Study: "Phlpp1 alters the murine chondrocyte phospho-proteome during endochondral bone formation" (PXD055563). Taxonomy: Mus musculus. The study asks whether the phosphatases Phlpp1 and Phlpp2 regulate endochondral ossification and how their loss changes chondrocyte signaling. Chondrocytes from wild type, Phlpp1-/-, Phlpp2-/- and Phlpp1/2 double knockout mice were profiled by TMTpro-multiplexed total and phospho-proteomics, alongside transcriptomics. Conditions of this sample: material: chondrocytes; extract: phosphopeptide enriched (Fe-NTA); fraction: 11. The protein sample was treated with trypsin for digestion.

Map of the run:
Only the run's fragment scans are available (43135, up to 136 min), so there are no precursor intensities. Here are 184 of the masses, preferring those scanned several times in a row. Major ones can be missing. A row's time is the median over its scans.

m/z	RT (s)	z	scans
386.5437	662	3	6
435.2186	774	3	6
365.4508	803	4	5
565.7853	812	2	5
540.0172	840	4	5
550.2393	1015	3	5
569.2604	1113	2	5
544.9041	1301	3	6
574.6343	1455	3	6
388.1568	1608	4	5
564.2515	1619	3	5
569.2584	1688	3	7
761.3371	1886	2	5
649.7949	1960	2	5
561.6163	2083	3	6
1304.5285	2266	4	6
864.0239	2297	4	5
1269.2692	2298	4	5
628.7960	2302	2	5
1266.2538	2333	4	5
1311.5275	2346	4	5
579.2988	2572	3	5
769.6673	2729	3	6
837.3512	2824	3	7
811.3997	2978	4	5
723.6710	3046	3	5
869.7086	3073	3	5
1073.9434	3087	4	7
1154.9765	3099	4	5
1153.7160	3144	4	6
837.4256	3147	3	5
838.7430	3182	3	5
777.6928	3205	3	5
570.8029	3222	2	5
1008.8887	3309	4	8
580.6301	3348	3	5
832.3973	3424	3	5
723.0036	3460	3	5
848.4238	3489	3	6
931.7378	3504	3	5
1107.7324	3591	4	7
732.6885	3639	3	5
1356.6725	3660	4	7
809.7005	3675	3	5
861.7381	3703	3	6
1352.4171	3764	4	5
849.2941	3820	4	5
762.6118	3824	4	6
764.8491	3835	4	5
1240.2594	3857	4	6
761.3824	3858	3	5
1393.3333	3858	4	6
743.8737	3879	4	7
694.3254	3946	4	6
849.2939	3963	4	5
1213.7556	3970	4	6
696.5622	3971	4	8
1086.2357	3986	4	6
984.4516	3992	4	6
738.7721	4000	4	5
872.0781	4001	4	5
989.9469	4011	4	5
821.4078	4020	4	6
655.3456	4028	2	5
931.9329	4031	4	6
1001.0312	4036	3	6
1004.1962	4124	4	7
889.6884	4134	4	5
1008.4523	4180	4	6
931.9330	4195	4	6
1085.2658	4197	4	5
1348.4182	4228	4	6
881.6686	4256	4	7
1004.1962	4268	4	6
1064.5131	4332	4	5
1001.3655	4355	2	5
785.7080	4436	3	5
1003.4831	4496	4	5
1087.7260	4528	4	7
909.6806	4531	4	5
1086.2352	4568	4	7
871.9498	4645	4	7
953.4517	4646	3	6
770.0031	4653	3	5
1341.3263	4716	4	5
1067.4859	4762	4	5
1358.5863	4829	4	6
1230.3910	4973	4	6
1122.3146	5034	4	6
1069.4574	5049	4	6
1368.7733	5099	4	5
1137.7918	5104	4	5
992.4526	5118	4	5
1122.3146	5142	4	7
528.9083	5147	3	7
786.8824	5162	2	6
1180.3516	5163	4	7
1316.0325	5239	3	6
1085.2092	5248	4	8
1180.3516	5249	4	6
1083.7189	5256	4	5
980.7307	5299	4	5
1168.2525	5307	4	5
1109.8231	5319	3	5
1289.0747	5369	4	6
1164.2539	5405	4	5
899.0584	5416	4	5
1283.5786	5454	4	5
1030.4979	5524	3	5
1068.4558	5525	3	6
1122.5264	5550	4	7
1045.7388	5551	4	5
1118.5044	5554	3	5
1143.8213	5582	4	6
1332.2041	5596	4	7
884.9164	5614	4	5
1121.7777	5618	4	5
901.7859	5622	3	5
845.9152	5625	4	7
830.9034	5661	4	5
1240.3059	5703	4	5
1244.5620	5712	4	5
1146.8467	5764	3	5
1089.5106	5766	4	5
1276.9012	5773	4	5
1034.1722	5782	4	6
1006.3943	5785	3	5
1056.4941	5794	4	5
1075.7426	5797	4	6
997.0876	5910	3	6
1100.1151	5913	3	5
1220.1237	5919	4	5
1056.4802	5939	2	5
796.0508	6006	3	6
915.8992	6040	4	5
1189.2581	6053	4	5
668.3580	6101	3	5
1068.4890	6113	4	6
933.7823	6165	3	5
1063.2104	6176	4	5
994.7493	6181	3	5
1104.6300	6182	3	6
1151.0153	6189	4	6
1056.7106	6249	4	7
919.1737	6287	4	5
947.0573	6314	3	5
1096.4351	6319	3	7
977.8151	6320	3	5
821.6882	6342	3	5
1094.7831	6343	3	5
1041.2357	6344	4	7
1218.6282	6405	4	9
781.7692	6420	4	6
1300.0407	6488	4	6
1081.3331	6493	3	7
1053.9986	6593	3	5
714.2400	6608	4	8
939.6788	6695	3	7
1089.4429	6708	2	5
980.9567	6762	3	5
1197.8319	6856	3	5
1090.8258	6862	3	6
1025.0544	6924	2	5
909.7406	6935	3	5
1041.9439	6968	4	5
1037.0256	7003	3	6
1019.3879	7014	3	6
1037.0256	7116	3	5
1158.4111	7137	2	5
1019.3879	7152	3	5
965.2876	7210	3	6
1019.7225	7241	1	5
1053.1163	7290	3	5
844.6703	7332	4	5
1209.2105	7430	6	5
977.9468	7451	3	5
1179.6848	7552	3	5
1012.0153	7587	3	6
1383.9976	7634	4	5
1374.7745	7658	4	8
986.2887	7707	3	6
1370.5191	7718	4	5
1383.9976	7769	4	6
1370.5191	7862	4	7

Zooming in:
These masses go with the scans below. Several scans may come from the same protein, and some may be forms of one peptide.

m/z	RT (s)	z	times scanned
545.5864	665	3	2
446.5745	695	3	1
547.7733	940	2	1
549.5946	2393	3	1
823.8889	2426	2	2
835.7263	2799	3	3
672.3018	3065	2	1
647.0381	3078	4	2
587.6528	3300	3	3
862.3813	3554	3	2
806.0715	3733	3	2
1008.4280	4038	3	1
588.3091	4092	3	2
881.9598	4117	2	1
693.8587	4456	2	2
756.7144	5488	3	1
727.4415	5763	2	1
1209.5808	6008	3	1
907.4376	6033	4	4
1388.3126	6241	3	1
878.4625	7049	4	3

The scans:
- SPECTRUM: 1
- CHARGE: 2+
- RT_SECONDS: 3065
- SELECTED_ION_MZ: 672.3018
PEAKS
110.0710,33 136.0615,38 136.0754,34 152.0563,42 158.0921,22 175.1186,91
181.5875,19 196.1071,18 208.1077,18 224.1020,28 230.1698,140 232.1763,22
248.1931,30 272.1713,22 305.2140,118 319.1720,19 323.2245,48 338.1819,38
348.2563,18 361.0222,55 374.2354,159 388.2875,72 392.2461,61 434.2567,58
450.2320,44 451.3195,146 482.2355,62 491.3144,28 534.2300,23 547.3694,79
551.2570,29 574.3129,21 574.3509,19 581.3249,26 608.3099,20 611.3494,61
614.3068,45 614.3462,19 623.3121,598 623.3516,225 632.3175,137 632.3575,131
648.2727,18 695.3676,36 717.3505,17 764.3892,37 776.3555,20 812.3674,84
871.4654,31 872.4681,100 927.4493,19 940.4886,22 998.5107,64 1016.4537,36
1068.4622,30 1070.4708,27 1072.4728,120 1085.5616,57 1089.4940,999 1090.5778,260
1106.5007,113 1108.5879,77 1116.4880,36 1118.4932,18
Assignments:
136.0754: Imm-Y
158.0921: y1-NH3
175.1186: y1
305.2140: intact tag
319.1720: y3
434.2567: b1
482.2355: y4
551.2570: y5-H3PO4
581.3249: b2
623.3121: precursor-H3PO4^2
695.3676: b3
764.3892: b4-H3PO4
812.3674: y7-H3PO4
927.4493: b5-H3PO4
Top candidate: [TMTpro]-EFNS[Phospho]YGSR 0.99
From: Cytoplasmic aconitate hydratase (Aco1, P28271)

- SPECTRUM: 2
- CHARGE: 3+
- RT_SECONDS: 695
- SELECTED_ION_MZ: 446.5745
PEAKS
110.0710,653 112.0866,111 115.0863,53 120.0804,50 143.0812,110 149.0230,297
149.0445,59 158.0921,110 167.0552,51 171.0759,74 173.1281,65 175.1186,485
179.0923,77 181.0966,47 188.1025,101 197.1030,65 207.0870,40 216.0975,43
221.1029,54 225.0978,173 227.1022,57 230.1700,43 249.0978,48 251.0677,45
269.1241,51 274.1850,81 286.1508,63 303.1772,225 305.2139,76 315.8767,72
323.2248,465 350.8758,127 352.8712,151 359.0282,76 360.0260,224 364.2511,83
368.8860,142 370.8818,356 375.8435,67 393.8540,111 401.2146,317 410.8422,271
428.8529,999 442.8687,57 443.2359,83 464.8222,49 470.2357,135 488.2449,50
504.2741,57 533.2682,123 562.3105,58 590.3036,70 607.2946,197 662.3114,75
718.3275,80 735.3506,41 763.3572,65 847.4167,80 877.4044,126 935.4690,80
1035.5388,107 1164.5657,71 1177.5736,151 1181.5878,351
Assignments:
112.0866: Imm-R-NH3
158.0921: y1-NH3
175.1186: y1
286.1508: y2-NH3
303.1772: y2
305.2139: intact tag
533.2682: y4
662.3114: y5
763.3572: y6
877.4044: y7
1035.5388: b6
Top candidate: [TMTpro]-RNTETEQR 0.99
From: Unconventional myosin-VI (Myo6, Q64331)

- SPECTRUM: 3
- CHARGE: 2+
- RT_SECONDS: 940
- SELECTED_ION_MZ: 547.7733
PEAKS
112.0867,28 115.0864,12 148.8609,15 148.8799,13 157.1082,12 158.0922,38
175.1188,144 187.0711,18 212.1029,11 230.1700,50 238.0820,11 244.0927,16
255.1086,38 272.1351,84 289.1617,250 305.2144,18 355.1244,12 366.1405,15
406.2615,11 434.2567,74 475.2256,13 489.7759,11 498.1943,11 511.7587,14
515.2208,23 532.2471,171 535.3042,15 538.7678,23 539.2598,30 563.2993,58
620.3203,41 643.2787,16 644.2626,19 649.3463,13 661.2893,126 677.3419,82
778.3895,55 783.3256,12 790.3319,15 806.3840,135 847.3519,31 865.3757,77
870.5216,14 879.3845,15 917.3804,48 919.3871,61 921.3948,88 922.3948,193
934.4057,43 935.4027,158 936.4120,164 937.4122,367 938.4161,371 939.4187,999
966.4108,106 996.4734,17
Assignments:
112.0867: Imm-R-NH3
157.1082: y1-H2O
158.0922: y1-NH3
175.1188: y1
244.0927: int. EGG
272.1351: y2-NH3
289.1617: y2
305.2144: intact tag
406.2615: a1
434.2567: b1
475.2256: y4
515.2208: y5-NH3
532.2471: y5
535.3042: a2
538.7678: precursor-H2O^2
539.2598: precursor-NH3^2
563.2993: b2
620.3203: b3
643.2787: y6-H2O
644.2626: y6-NH3
649.3463: a4
661.2893: y6
677.3419: b4
778.3895: a5
806.3840: b5
Top candidate: [TMTpro]-EEGGENR 0.99
From: Annexin A6 (Anxa6, P14824) (or a close relative)

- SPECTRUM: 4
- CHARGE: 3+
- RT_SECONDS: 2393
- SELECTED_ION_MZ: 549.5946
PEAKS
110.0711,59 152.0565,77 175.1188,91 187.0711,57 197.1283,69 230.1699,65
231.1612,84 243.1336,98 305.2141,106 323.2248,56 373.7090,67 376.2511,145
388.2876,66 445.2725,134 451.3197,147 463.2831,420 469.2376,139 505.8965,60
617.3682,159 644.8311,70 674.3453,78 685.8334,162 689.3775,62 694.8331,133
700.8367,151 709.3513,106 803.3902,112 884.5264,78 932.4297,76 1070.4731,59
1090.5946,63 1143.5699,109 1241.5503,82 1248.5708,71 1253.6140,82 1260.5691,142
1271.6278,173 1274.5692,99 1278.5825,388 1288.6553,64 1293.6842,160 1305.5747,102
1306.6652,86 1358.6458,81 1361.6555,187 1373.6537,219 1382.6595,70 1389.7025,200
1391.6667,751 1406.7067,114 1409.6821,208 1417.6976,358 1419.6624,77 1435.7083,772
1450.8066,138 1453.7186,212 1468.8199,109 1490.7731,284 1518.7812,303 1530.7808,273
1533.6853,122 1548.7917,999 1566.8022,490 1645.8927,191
Assignments:
231.1612: b1^2
243.1336: y2-H2O
305.2141: intact tag
373.7090: b4-H3PO4^2
617.3682: b3-H3PO4
644.8311: b9-H3PO4^2
674.3453: y6
709.3513: b10-H3PO4^2
803.3902: y7
932.4297: y8
1241.5503: b7-NH3
1288.6553: b9-H3PO4
1417.6976: b10-H3PO4
Top candidate: [TMTpro]-RSS[Phospho]EEREAGEI 0.55; alternatively [TMTpro]-RS[Phospho]SEEREAGEI 0.35
From: Putative RNA-binding protein Luc7-like 2 (Luc7l2, Q7TNC4)

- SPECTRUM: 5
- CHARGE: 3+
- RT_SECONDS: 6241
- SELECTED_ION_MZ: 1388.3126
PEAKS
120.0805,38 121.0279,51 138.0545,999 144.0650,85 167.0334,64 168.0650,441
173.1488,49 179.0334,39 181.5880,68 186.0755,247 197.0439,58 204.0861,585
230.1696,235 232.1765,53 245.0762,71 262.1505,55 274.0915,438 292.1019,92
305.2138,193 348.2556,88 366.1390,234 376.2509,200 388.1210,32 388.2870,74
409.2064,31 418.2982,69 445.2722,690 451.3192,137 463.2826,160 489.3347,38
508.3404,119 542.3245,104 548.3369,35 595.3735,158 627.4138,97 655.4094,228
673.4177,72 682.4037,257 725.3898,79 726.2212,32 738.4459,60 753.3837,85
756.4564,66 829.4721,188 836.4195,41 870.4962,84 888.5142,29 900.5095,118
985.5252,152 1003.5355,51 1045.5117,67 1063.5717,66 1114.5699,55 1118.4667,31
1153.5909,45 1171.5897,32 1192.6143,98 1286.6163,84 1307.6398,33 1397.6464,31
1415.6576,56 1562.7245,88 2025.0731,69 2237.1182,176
Assignments:
120.0805: Imm-F
305.2138: intact tag
348.2556: a1
376.2509: b1
445.2722: b2-H3PO4
451.3192: y1
508.3404: y2
542.3245: b3-H3PO4
595.3735: y3
655.4094: b4-H3PO4
682.4037: y4
725.3898: a4
753.3837: b4
756.4564: b5-H3PO4
829.4721: y5
836.4195: b5-H2O
870.4962: b6-H3PO4
900.5095: y6
985.5252: b7-H3PO4
1063.5717: y7
1153.5909: y16-H3PO4^2
1171.5897: b9-H3PO4
1192.6143: y8
1286.6163: b10-H3PO4
1307.6398: y9
1415.6576: b11-H3PO4
1562.7245: b12-H3PO4
2025.0731: y13
Top candidate: [TMTpro]-AS[Phospho]PITNDGEDEFVPS[Phospho]DGLDK[TMTpro]DEYAFSSGK[TMTpro] 0.98
From: DNA topoisomerase 2-beta (Top2b, Q64511)

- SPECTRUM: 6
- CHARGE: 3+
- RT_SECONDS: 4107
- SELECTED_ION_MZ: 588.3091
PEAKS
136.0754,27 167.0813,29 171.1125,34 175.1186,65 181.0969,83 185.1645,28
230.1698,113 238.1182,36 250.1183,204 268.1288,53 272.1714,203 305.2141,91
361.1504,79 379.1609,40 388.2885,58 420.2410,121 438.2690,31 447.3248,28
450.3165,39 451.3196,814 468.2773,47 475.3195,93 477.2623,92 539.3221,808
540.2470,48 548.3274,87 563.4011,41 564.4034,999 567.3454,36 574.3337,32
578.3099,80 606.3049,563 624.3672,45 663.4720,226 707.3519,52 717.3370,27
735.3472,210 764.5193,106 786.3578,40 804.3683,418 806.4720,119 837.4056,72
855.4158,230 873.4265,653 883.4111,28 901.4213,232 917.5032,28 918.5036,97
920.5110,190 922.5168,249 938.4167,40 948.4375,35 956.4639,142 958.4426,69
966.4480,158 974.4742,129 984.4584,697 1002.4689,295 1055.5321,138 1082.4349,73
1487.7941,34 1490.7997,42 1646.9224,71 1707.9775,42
Assignments:
305.2141: intact tag
420.2410: b1
451.3196: y1
477.2623: b2
564.4034: y2
578.3099: a3
606.3049: b3
663.4720: y3
707.3519: a4
717.3370: b4-H2O
735.3472: b4
764.5193: y4
804.3683: b5-H3PO4
901.4213: b6-H3PO4
1002.4689: b7-H3PO4
1082.4349: b7-H2O
Top candidate: [TMTpro]-DGEES[Phospho]PTVLK[TMTpro] 0.99
From: Organic cation/carnitine transporter 2 (Slc22a5, Q9Z0E8)

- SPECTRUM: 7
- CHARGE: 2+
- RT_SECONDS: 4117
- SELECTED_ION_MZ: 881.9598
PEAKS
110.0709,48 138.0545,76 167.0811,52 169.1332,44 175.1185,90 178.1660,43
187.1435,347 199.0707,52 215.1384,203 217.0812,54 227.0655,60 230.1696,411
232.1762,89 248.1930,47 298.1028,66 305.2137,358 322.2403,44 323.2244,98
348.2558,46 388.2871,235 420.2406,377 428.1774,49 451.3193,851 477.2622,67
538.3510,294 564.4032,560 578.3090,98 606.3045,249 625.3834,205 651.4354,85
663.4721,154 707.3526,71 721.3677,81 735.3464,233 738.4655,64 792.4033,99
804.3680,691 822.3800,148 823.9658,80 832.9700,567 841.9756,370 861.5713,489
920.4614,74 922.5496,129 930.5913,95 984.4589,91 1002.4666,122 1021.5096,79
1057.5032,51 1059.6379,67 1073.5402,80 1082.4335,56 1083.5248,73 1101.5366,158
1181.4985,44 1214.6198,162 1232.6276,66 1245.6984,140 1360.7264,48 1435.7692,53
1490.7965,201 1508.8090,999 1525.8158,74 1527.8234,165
Same neutral mass as scan 6, at another charge and at about the same time. Recurring here: scan 6's b1, b2, b3, b4, y1, y2 and y3.
Assignments:
305.2137: intact tag
420.2406: b1
451.3193: y1
477.2622: b2
564.4032: y2
578.3090: a3
606.3045: b3
663.4721: y3
707.3526: a4
735.3464: b4
804.3680: b5-H3PO4
832.9700: precursor-H3PO4^2
861.5713: y5
930.5913: y6-H3PO4
1002.4666: b7-H3PO4
1059.6379: y7-H3PO4
1082.4335: b7-H2O
1101.5366: b8-H3PO4
1181.4985: b8-H2O
1214.6198: b9-H3PO4
1245.6984: y9-H3PO4
Top candidate: [TMTpro]-DGEES[Phospho]PTVLK[TMTpro] 0.99
From: Organic cation/carnitine transporter 2 (Slc22a5, Q9Z0E8)

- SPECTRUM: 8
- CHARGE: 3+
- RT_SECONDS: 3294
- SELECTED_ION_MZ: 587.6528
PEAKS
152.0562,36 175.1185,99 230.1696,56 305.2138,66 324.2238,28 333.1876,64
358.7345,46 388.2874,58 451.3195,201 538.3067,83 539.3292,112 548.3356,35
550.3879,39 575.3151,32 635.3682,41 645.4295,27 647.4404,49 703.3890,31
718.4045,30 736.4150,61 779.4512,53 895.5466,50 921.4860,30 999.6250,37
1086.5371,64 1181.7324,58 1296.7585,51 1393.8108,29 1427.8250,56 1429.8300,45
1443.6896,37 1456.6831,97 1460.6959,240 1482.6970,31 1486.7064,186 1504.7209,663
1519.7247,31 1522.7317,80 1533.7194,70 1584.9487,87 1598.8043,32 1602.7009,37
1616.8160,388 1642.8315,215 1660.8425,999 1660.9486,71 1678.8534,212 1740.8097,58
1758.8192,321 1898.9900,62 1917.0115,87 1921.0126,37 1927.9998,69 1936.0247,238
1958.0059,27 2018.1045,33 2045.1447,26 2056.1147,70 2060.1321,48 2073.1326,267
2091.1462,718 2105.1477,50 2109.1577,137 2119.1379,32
Assignments:
305.2138: intact tag
324.2238: y3^2
358.7345: y4-H3PO4^2
451.3195: y1
548.3356: b3
550.3879: y2
635.3682: b4
647.4404: y3
718.4045: b5-H2O
736.4150: b5
Top candidate: [TMTpro]-GSVSTPNS[Phospho]PVK[TMTpro] 0.90
From: Tetratricopeptide repeat protein 28 (Ttc28, Q80XJ3)

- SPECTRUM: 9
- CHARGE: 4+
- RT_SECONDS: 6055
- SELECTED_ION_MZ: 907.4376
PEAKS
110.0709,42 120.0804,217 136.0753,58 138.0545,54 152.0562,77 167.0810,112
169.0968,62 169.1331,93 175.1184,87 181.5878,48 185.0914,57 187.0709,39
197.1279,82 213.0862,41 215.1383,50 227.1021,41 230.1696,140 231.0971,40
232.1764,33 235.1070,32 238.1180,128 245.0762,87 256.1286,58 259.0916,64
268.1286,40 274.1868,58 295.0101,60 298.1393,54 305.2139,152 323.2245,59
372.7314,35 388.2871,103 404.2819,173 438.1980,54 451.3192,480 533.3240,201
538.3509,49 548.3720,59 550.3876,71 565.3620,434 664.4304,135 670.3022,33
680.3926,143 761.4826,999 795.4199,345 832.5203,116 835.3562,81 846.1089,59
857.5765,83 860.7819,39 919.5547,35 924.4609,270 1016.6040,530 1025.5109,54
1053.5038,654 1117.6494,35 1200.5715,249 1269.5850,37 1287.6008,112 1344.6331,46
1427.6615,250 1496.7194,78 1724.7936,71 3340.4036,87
Assignments:
120.0804: Imm-F
167.0810: int. PS-H2O
169.0968: int. PA
169.1331: int. PV-CO
185.0914: int. PS
187.0709: int. EG
197.1279: int. PV
213.0862: int. ET-H2O
215.1383: int. TL
231.0971: int. ET
235.1070: int. FS
238.1180: int. PSA-H2O
245.0762: int. DE
256.1286: int. PSA
259.0916: int. EE
298.1393: int. PAE
305.2139: intact tag
372.7314: y4-NH3^2
404.2819: b1
451.3192: y1
533.3240: b2
565.3620: y2
664.4304: y3
680.3926: b3
761.4826: y4
795.4199: b4
832.5203: y5
919.5547: y6
924.4609: b5
1016.6040: y7
1025.5109: a6
1053.5038: b6
1117.6494: y8
1200.5715: b7
1269.5850: b8-H2O
1287.6008: b8
1344.6331: b9
1427.6615: b10-H3PO4
1724.7936: b13-H3PO4
Top candidate: [TMTpro]-VEFDEEFSGT[Phospho]PAEGTGEETLTPSAPVNK[TMTpro] 0.95
From: DNA topoisomerase 2-beta (Top2b, Q64511)

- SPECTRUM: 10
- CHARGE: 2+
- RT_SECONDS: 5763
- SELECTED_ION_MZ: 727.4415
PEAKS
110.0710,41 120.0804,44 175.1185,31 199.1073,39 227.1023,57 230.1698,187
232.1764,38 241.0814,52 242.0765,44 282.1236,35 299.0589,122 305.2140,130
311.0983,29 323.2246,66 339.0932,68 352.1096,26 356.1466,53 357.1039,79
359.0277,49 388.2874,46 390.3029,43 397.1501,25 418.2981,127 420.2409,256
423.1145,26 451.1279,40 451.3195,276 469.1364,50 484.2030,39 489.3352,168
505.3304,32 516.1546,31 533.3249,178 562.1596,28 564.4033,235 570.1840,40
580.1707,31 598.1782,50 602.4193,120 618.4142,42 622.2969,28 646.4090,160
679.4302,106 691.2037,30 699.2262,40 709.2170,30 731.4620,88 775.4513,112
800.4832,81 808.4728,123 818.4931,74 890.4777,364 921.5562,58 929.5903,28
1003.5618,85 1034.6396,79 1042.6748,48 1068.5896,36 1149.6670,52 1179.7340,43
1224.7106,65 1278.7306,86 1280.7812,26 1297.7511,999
Assignments:
305.2140: intact tag
420.2409: b1
451.3195: y1
505.3304: a2
533.3249: b2
564.4033: y2
618.4142: a3
646.4090: b3
679.4302: y3
775.4513: b4
808.4728: y4
890.4777: b5
921.5562: y5
1003.5618: b6
1034.6396: y6
Top candidate: [TMTpro]-DLIEDLK[TMTpro] 0.99
From: Annexin A6 (Anxa6, P14824) (or a close relative)

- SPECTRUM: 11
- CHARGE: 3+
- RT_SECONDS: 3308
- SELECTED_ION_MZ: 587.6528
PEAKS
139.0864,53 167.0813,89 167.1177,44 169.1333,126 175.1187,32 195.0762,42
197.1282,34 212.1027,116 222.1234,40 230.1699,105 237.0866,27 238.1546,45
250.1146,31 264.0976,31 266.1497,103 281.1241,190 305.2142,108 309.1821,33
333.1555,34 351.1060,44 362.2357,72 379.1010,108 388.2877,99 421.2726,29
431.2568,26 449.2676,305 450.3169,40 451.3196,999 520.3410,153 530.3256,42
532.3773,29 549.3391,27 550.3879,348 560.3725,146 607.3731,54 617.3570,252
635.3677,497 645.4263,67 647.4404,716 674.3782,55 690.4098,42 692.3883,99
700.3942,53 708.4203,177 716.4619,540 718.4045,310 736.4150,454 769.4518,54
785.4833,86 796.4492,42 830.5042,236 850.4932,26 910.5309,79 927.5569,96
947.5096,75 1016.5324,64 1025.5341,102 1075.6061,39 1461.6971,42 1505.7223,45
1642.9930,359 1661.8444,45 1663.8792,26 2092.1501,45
The same precursor as scan 8 and at about the same time. The peaks in common include that scan's b4, b5, y1, y2 and y3.
Assignments:
169.1333: int. PV-CO
197.1282: int. PV
212.1027: int. PN
305.2142: intact tag
362.2357: b1
379.1010: int. PNS[Phospho]
421.2726: a2
431.2568: b2-H2O
449.2676: b2
451.3196: y1
520.3410: a3
530.3256: b3-H2O
532.3773: y2-H2O
550.3879: y2
607.3731: a4
617.3570: b4-H2O
635.3677: b4
647.4404: y3
708.4203: a5
716.4619: y4-H3PO4
718.4045: b5-H2O
736.4150: b5
830.5042: y5-H3PO4
927.5569: y6-H3PO4
947.5096: b7
1016.5324: b8-H3PO4
1025.5341: y6
Top candidate: [TMTpro]-GSVSTPNS[Phospho]PVK[TMTpro] 0.99
From: Tetratricopeptide repeat protein 28 (Ttc28, Q80XJ3)

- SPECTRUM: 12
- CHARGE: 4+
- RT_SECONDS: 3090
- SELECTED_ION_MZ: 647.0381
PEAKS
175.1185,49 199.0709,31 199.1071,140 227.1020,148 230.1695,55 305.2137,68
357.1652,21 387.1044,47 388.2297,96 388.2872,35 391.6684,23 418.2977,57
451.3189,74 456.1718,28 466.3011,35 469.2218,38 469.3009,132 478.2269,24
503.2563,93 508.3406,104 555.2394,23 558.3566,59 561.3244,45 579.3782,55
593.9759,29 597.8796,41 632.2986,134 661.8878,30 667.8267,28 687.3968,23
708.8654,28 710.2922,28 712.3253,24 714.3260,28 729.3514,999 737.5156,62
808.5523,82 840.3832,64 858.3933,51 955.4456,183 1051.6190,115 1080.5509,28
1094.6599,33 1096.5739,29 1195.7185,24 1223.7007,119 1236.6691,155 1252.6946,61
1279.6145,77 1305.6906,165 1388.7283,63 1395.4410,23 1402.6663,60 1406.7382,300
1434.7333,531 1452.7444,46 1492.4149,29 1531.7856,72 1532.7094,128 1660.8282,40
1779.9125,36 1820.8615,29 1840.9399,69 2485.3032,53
Assignments:
175.1185: y1
199.1071: int. EP-CO
227.1020: int. EP
305.2137: intact tag
388.2297: y3
456.1718: int. PEDN
469.2218: y8-H2O^2
469.3009: b3^2
478.2269: y8^2
503.2563: y4
555.2394: int. PEDNV
561.3244: b5-H3PO4^2
632.2986: y5
667.8267: b6^2
712.3253: y6-NH3
729.3514: y6
737.5156: b1
808.5523: b2
840.3832: y7-H2O
858.3933: y7
955.4456: y8
1236.6691: b6-H3PO4
1532.7094: b8-H3PO4
Top candidate: [TMTpro]-K[TMTpro]AEDS[Phospho]DS[Phospho]EPEPEDNVR 0.99
From: 5'-3' exoribonuclease 2 (Xrn2, Q9DBR1)

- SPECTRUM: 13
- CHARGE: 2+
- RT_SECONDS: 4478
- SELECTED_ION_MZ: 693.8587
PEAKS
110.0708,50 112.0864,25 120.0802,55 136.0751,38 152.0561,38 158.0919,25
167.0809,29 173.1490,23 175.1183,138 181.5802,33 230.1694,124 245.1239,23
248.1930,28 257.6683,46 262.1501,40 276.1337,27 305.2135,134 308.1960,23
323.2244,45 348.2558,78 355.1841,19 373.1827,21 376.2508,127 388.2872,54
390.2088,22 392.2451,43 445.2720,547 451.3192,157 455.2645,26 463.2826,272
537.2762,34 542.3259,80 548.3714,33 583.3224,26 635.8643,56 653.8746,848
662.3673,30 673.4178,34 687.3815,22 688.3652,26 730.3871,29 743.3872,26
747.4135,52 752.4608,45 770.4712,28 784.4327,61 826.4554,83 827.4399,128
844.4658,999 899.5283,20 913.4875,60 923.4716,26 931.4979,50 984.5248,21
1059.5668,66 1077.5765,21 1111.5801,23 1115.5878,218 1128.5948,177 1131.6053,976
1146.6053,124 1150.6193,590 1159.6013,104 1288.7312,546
Assignments:
112.0864: Imm-R-NH3
120.0802: Imm-F
158.0919: y1-NH3
175.1183: y1
245.1239: y2-NH3
262.1501: y2
305.2135: intact tag
308.1960: int. PPL
348.2558: a1
373.1827: y3-NH3
376.2508: b1
390.2088: y3
445.2720: b2-H3PO4
455.2645: int. PPLF
537.2762: y4
542.3259: b3-H3PO4
583.3224: int. PPLFQ
730.3871: y6-NH3
747.4135: y6
752.4608: b5-H3PO4
826.4554: y7-H2O
827.4399: y7-NH3
844.4658: y7
899.5283: b6-H3PO4
913.4875: y8-H3PO4
Top candidate: [TMTpro]-AS[Phospho]PPLFQSR 0.99
From: Period circadian protein homolog 2 (Per2, O54943)

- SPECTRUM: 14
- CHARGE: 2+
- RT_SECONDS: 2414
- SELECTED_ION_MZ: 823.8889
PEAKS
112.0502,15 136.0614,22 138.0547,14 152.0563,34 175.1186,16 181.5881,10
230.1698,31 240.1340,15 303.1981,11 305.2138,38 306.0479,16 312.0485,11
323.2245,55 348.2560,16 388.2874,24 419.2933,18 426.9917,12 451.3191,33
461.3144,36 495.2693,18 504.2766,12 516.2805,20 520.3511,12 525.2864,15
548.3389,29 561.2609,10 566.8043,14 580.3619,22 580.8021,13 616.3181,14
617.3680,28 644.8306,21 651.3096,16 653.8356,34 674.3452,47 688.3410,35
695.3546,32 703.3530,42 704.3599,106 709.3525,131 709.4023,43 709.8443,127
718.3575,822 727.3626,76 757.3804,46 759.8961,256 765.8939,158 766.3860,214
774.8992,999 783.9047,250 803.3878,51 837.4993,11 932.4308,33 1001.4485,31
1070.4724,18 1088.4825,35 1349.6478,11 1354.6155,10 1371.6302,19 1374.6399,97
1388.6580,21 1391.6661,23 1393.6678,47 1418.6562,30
Assignments:
305.2138: intact tag
461.3144: b1
516.2805: b6-H3PO4^2
520.3511: a2
580.8021: b7-H3PO4^2
616.3181: b8-H3PO4^2
617.3680: b3-H3PO4
644.8306: b9-H3PO4^2
674.3452: y6
709.3525: b10-H3PO4^2
774.8992: precursor-H3PO4^2
803.3878: y7
932.4308: y8
1001.4485: y9-H3PO4
1088.4825: y10-H3PO4
Top candidate: [TMTpro]-RSS[Phospho]EEREAGEI 0.90; alternatively [TMTpro]-RS[Phospho]SEEREAGEI 0.05
From: Putative RNA-binding protein Luc7-like 2 (Luc7l2, Q7TNC4)

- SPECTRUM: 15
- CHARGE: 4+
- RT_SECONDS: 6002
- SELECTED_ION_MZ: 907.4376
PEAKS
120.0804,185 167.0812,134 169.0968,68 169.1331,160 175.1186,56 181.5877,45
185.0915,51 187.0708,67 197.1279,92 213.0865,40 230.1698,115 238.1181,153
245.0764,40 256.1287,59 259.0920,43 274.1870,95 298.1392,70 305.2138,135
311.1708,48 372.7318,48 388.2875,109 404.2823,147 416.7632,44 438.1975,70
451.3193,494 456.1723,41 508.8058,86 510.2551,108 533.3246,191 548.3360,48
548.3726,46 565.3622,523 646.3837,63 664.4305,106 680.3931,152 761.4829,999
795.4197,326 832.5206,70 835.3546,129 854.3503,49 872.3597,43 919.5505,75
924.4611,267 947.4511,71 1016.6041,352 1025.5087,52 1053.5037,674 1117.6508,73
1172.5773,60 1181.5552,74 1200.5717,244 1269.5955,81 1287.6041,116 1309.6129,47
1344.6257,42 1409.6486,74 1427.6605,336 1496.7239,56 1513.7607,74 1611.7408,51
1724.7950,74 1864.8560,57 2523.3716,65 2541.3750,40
Same precursor as scan 9. The peaks in common include that scan's y1, y2, y3, y4, y5, y6, y7 and y8.
Assignments:
120.0804: Imm-F
167.0812: int. PS-H2O
169.0968: int. PA
169.1331: int. PV-CO
185.0915: int. PS
187.0708: int. EG
197.1279: int. PV
238.1181: int. PSA-H2O
245.0764: int. DE
256.1287: int. PSA
259.0920: int. EE
298.1392: int. PAE
305.2138: intact tag
311.1708: int. PVN
372.7318: y4-NH3^2
404.2823: b1
416.7632: y5^2
451.3193: y1
508.8058: y7^2
533.3246: b2
548.3360: y2-NH3
565.3622: y2
664.4305: y3
680.3931: b3
761.4829: y4
795.4197: b4
832.5206: y5
919.5505: y6
924.4611: b5
1016.6041: y7
1025.5087: a6
1053.5037: b6
1117.6508: y8
1172.5773: a7
1200.5717: b7
1269.5955: b8-H2O
1287.6041: b8
1344.6257: b9
1427.6605: b10-H3PO4
1724.7950: b13-H3PO4
Top candidate: [TMTpro]-VEFDEEFSGT[Phospho]PAEGTGEETLTPSAPVNK[TMTpro] 0.90
From: DNA topoisomerase 2-beta (Top2b, Q64511)

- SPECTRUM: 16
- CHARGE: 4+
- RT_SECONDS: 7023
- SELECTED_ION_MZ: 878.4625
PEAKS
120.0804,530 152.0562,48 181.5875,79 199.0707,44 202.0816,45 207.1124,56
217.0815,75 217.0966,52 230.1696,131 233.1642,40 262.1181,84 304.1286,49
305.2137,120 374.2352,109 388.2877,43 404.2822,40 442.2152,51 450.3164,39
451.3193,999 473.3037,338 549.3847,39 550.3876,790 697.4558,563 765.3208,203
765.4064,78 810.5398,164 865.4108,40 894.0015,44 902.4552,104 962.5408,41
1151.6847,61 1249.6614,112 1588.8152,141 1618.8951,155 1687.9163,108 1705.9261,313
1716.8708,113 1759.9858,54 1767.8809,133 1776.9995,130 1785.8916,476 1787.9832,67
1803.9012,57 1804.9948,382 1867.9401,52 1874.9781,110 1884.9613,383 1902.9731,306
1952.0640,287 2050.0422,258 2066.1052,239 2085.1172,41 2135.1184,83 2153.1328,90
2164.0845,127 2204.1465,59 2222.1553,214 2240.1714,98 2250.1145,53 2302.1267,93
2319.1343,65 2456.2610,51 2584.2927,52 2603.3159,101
Assignments:
120.0804: Imm-F
199.0707: int. SE-H2O
202.0816: int. NS
217.0815: int. SE
262.1181: int. FN
305.2137: intact tag
451.3193: y1
473.3037: b2-H3PO4
550.3876: y2
697.4558: y3
810.5398: y4
865.4108: b5-H2O
902.4552: b13^2
1151.6847: b8-H3PO4
1249.6614: b8
1588.8152: b11
1618.8951: b12-H3PO4
1705.9261: b13-H3PO4
1716.8708: b12
1785.8916: b13-H2O
1803.9012: b13
1804.9948: b14-H3PO4
1874.9781: a14
1884.9613: b14-H2O
1902.9731: b14
1952.0640: b15-H3PO4
2050.0422: b15
2066.1052: b16-H3PO4
2153.1328: b17-H3PO4
2164.0845: b16
2240.1714: b18-H3PO4
2603.3159: b21-H3PO4
Top candidate: [TMTpro]-S[Phospho]VPNTPLRPNQQSVFNSSFSELFVK[TMTpro] 0.85; alternatively [TMTpro]-SVPNT[Phospho]PLRPNQQSVFNSSFSELFVK[TMTpro] 0.10
From: Thyroid hormone receptor interactor 11 (Trip11, B2RY51)

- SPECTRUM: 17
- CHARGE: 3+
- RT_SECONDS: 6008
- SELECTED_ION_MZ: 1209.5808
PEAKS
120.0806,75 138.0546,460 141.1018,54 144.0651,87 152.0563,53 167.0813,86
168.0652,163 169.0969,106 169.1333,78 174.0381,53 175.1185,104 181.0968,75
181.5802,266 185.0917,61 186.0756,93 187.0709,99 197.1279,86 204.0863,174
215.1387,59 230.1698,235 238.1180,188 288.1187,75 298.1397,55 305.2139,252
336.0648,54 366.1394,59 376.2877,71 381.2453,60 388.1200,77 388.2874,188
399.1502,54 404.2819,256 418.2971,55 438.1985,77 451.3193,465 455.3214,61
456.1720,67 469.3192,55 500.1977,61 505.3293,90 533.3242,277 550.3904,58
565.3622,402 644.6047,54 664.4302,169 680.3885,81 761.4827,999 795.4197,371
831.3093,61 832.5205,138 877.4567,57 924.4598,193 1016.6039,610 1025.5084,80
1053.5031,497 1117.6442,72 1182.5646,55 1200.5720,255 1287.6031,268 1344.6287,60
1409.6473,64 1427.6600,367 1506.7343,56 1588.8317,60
Same neutral mass as scan 9, at another charge. Shared peaks include scan 9's b9, y1, y2, y3, y4, y5, y7 and y8.
Assignments:
120.0806: Imm-F
141.1018: int. PA-CO
167.0813: int. PS-H2O
169.0969: int. PA
169.1333: int. PV-CO
185.0917: int. PS
187.0709: int. EG
197.1279: int. PV
215.1387: int. TL
288.1187: int. EGT
298.1397: int. PAE
305.2139: intact tag
376.2877: a1
381.2453: y4^2
404.2819: b1
451.3193: y1
505.3293: a2
533.3242: b2
565.3622: y2
664.4302: y3
680.3885: b3
761.4827: y4
795.4197: b4
832.5205: y5
924.4598: b5
1016.6039: y7
1025.5084: a6
1053.5031: b6
1117.6442: y8
1182.5646: b7-H2O
1200.5720: b7
1287.6031: b8
1344.6287: b9
1427.6600: b10-H3PO4
Top candidate: [TMTpro]-VEFDEEFSGT[Phospho]PAEGTGEETLTPSAPVNK[TMTpro] 0.80; alternatively [TMTpro]-VEFDEEFSGTPAEGTGEET[Phospho]LTPSAPVNK[TMTpro] 0.10; alternatively [TMTpro]-VEFDEEFSGTPAEGT[Phospho]GEETLTPSAPVNK[TMTpro] 0.05
From: DNA topoisomerase 2-beta (Top2b, Q64511)

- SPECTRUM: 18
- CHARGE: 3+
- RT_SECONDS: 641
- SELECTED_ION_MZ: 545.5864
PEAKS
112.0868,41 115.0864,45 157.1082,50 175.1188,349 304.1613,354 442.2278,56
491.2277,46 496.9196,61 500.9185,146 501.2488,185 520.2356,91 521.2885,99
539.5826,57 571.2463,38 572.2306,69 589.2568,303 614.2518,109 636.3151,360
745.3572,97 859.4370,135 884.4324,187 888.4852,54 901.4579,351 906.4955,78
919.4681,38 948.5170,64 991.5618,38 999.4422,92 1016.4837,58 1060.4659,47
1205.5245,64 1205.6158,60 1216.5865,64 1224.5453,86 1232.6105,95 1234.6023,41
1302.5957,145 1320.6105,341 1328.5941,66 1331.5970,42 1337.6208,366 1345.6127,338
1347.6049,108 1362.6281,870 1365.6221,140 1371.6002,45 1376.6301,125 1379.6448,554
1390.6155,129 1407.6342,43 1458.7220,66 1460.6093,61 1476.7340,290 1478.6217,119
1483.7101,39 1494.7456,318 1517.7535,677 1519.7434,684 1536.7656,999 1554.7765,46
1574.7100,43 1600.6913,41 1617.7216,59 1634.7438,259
Assignments:
112.0868: Imm-R-NH3
157.1082: y1-H2O
175.1188: y1
304.1613: y2
520.2356: y4
521.2885: b2
539.5826: precursor-H2O^3
589.2568: y5-H3PO4
636.3151: b3
745.3572: y6-H3PO4
901.4579: y7-H3PO4
948.5170: b5
999.4422: y7
1016.4837: y8-H3PO4
1331.5970: b8
1634.7438: precursor
Top candidate: [TMTpro]-SEDRRS[Phospho]SEER 0.90; alternatively [TMTpro]-SEDRRSS[Phospho]EER 0.05
From: Putative RNA-binding protein Luc7-like 2 (Luc7l2, Q7TNC4)

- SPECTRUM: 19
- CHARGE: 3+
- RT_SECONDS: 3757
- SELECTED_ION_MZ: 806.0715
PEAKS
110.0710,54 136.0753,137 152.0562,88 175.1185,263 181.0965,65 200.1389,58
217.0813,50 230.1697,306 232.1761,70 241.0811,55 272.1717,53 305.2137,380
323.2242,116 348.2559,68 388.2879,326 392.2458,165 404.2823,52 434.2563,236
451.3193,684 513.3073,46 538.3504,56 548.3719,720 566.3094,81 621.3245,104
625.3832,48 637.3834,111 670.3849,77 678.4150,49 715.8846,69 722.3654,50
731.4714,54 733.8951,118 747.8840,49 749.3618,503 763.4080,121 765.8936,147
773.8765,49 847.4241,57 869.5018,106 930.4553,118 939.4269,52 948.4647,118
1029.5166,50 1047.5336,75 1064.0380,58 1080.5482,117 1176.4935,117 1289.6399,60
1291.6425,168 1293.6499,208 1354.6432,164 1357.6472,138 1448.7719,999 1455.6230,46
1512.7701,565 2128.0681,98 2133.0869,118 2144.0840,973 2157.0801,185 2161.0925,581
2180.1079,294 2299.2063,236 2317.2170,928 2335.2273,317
Assignments:
305.2137: intact tag
392.2458: b1
451.3193: y1
513.3073: y6^2
538.3504: y2
566.3094: b3
625.3832: y3
670.3849: y9^2
722.3654: b5-H3PO4
847.4241: b13-H3PO4^2
869.5018: y5
Top candidate: [TMTpro]-SSSS[Phospho]SQESLNRPFSSK[TMTpro] 0.50; alternatively [TMTpro]-SSSSS[Phospho]QESLNRPFSSK[TMTpro] 0.30
From: CLIP-associating protein 2 (Clasp2, Q8BRT1), if the peptide is right

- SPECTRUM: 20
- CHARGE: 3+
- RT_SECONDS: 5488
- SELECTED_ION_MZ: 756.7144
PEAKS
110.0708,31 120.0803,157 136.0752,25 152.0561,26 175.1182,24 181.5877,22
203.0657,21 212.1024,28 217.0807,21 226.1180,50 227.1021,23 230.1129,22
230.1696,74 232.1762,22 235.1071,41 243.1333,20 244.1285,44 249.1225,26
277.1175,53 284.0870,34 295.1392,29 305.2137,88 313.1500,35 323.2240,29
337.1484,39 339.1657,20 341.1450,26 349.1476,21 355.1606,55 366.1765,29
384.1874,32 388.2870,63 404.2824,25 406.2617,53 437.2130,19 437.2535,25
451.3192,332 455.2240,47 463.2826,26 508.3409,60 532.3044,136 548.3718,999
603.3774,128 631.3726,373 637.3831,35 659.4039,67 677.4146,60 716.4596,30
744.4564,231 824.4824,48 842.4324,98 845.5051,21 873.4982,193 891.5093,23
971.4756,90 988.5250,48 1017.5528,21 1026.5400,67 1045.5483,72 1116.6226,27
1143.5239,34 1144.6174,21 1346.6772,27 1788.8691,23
Assignments:
120.0803: Imm-F
203.0657: int. SD
226.1180: int. GVS-H2O
227.1021: int. EP
243.1333: int. LE
244.1285: int. GVS
249.1225: int. FE-CO
277.1175: int. FE
305.2137: intact tag
406.2617: b1
451.3192: y1
463.2826: b2
532.3044: b3-H3PO4
548.3718: y2
631.3726: b4-H3PO4
659.4039: y3-H2O
677.4146: y3
744.4564: b5-H3PO4
824.4824: y4
842.4324: b5
873.4982: b6-H3PO4
971.4756: b6
988.5250: b7-H3PO4
1026.5400: y6
1045.5483: b8-H3PO4
1143.5239: b8
1144.6174: b9-H3PO4
1346.6772: b11-H3PO4
Top candidate: [TMTpro]-TGS[Phospho]VLEN[Deamidated]GVSDFEPK[TMTpro] 0.90
From: Spermatogenesis-associated serine-rich protein 2 (Spats2, Q8K1N4)

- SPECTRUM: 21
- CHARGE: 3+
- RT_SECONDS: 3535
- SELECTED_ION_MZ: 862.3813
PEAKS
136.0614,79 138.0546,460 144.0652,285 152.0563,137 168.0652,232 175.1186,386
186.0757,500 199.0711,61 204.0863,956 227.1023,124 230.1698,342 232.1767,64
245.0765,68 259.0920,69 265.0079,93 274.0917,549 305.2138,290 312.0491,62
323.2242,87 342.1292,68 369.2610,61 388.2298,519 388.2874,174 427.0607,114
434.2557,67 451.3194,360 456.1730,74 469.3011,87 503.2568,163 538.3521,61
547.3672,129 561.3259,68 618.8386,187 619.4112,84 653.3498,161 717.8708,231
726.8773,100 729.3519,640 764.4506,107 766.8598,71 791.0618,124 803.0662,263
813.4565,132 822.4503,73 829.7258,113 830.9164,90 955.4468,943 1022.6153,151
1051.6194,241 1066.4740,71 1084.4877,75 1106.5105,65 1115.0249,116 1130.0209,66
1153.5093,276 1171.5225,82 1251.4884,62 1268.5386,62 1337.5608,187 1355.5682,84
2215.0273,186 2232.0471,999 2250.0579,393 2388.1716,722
Same neutral mass as scan 12, at another charge, but 7 min later. Recurring here: that scan's b3^2, y1, y3, y4, y6 and y8.
Assignments:
175.1186: y1
305.2138: intact tag
342.1292: int. PED
369.2610: b1^2
388.2298: y3
456.1730: int. PEDN
469.3011: b3^2
503.2568: y4
561.3259: b5-H3PO4^2
618.8386: b6-H3PO4^2
729.3519: y6
766.8598: b8-H3PO4^2
829.7258: precursor-H3PO4^3
955.4468: y8
1066.4740: y9-H2O
1084.4877: y9
1153.5093: y10-H3PO4
1251.4884: y10
1268.5386: y11-H3PO4
Top candidate: [TMTpro]-K[TMTpro]AEDS[Phospho]DS[Phospho]EPEPEDNVR 0.99
From: 5'-3' exoribonuclease 2 (Xrn2, Q9DBR1)

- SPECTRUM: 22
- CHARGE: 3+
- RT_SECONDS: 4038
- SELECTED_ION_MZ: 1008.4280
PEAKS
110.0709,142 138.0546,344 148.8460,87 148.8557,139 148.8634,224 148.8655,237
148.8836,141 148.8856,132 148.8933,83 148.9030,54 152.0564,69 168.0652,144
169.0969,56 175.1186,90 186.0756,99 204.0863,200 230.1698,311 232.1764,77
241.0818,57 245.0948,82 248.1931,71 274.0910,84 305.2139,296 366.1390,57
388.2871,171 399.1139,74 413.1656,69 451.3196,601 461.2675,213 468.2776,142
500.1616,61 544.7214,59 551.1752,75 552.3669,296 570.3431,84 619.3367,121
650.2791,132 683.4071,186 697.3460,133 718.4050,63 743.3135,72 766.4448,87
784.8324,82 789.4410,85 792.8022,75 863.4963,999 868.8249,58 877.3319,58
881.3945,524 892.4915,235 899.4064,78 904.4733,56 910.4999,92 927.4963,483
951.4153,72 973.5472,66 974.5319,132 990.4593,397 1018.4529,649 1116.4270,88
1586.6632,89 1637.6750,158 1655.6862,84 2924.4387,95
Assignments:
110.0709: Imm-H
305.2139: intact tag
451.3196: y1
468.2776: b1
552.3669: y2
683.4071: y3
697.3460: b4
766.4448: y4-CH4SO
863.4963: y5-CH4SO
881.3945: b6-H3PO4
927.4963: y5
1018.4529: b7-H3PO4
1116.4270: b7
Top candidate: [TMTpro]-YGGDS[Phospho]DHPS[Phospho]DGETSVQPM[Oxidation]MTK[TMTpro] 0.40; alternatively [TMTpro]-YGGDS[Phospho]DHPSDGETS[Phospho]VQPM[Oxidation]MTK[TMTpro] 0.30; alternatively [TMTpro]-YGGDS[Phospho]DHPSDGET[Phospho]SVQPM[Oxidation]MTK[TMTpro] 0.15
From: Microprocessor complex subunit DGCR8 (Dgcr8, Q9EQM6)

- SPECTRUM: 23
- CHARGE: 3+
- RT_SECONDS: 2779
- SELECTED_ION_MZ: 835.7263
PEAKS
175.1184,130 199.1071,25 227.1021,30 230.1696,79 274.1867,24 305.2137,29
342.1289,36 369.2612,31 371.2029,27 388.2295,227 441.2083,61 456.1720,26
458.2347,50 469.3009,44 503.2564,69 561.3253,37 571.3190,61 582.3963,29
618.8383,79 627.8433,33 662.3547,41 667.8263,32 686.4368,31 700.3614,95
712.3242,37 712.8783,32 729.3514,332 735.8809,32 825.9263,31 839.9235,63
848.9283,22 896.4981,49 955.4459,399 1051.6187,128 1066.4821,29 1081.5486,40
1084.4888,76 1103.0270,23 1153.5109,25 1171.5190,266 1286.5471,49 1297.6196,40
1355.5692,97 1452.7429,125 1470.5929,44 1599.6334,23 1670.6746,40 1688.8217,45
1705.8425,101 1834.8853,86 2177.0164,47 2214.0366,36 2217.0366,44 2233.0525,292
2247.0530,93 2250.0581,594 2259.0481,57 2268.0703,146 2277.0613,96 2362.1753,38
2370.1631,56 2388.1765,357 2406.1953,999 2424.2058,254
Against scan 21, the neutral mass is about 79.96 Da lighter. The peaks in common include scan 21's b1^2, b3^2, y1, y3, y4, y6, y8 and y9. Moved by the same mass: scan 21's y10 to 1171.5190.
Assignments:
175.1184: y1
274.1867: y2
305.2137: intact tag
342.1289: int. PED
369.2612: b1^2
371.2029: y3-NH3
388.2295: y3
456.1720: int. PEDN
469.3009: b3^2
503.2564: y4
561.3253: b5-H3PO4^2
618.8383: b6-H3PO4^2
662.3547: b7-H3PO4^2
667.8263: b6^2
712.3242: y6-NH3
729.3514: y6
839.9235: b10-H3PO4^2
955.4459: y8
1066.4821: y9-H2O
1084.4888: y9
1153.5109: y10-H2O
1171.5190: y10
1286.5471: y11
1355.5692: y12-H3PO4
1452.7429: b8-H3PO4
1470.5929: y13-H3PO4
1599.6334: y14-H3PO4
1670.6746: y15-H3PO4
2233.0525: b15-H3PO4
Top candidate: [TMTpro]-K[TMTpro]AEDS[Phospho]DSEPEPEDNVR 0.99
From: 5'-3' exoribonuclease 2 (Xrn2, Q9DBR1)

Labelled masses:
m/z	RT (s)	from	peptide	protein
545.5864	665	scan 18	[TMTpro]-SEDRRS[Phospho]SEER (site uncertain)	Luc7l2
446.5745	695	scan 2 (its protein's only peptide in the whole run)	[TMTpro]-RNTETEQR	Myo6 (rests on one peptide)
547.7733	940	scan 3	[TMTpro]-EEGGENR	Anxa6 (or a close relative)
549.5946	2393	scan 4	[TMTpro]-RSS[Phospho]EEREAGEI (site uncertain)	Luc7l2
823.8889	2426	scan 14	[TMTpro]-RSS[Phospho]EEREAGEI (site uncertain)	Luc7l2
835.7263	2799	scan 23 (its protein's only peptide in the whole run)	[TMTpro]-K[TMTpro]AEDS[Phospho]DSEPEPEDNVR	Xrn2 (rests on one peptide)
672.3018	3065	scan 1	[TMTpro]-EFNS[Phospho]YGSR	Aco1
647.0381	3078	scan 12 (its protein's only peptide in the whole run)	[TMTpro]-K[TMTpro]AEDS[Phospho]DS[Phospho]EPEPEDNVR	Xrn2 (rests on one peptide)
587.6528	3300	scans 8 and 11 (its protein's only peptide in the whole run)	[TMTpro]-GSVSTPNS[Phospho]PVK[TMTpro]	Ttc28 (rests on one peptide)
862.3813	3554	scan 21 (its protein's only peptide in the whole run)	[TMTpro]-K[TMTpro]AEDS[Phospho]DS[Phospho]EPEPEDNVR	Xrn2 (rests on one peptide)
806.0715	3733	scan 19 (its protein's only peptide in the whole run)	[TMTpro]-SSSS[Phospho]SQESLNRPFSSK[TMTpro] (uncertain)	Clasp2, if the peptide is right (rests on one peptide)
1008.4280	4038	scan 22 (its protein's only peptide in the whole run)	[TMTpro]-YGGDS[Phospho]DHPS[Phospho]DGETSVQPM[Oxidation]MTK[TMTpro] (site uncertain)	Dgcr8 (rests on one peptide)
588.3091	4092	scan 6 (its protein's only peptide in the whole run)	[TMTpro]-DGEES[Phospho]PTVLK[TMTpro]	Slc22a5 (rests on one peptide)
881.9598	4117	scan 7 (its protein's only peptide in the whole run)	[TMTpro]-DGEES[Phospho]PTVLK[TMTpro]	Slc22a5 (rests on one peptide)
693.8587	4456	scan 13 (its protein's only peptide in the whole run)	[TMTpro]-AS[Phospho]PPLFQSR	Per2 (rests on one peptide)
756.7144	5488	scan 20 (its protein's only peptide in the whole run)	[TMTpro]-TGS[Phospho]VLEN[Deamidated]GVSDFEPK[TMTpro]	Spats2 (rests on one peptide)
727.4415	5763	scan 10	[TMTpro]-DLIEDLK[TMTpro]	Anxa6 (or a close relative)
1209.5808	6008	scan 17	[TMTpro]-VEFDEEFSGT[Phospho]PAEGTGEETLTPSAPVNK[TMTpro] (site uncertain)	Top2b
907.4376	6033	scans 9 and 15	[TMTpro]-VEFDEEFSGT[Phospho]PAEGTGEETLTPSAPVNK[TMTpro]	Top2b
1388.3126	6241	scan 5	[TMTpro]-AS[Phospho]PITNDGEDEFVPS[Phospho]DGLDK[TMTpro]DEYAFSSGK[TMTpro]	Top2b
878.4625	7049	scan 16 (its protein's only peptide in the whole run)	[TMTpro]-S[Phospho]VPNTPLRPNQQSVFNSSFSELFVK[TMTpro] (site uncertain)	Trip11 (rests on one peptide)

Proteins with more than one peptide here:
- Scans 3 and 10: 2 peptides of Annexin A6 (Anxa6, P14824). These scans cover residues 69-75 and 510-516 of its 673 residues. Each could also come from a close relative.
- Scans 4, 14 and 18: 2 peptides of Putative RNA-binding protein Luc7-like 2 (Luc7l2, Q7TNC4). These scans cover residues 378-392 of its 392 residues.
- Scans 5, 9, 15 and 17: 2 peptides of DNA topoisomerase 2-beta (Top2b, Q64511). These scans cover residues 1260-1287 and 1386-1414 of its 1612 residues.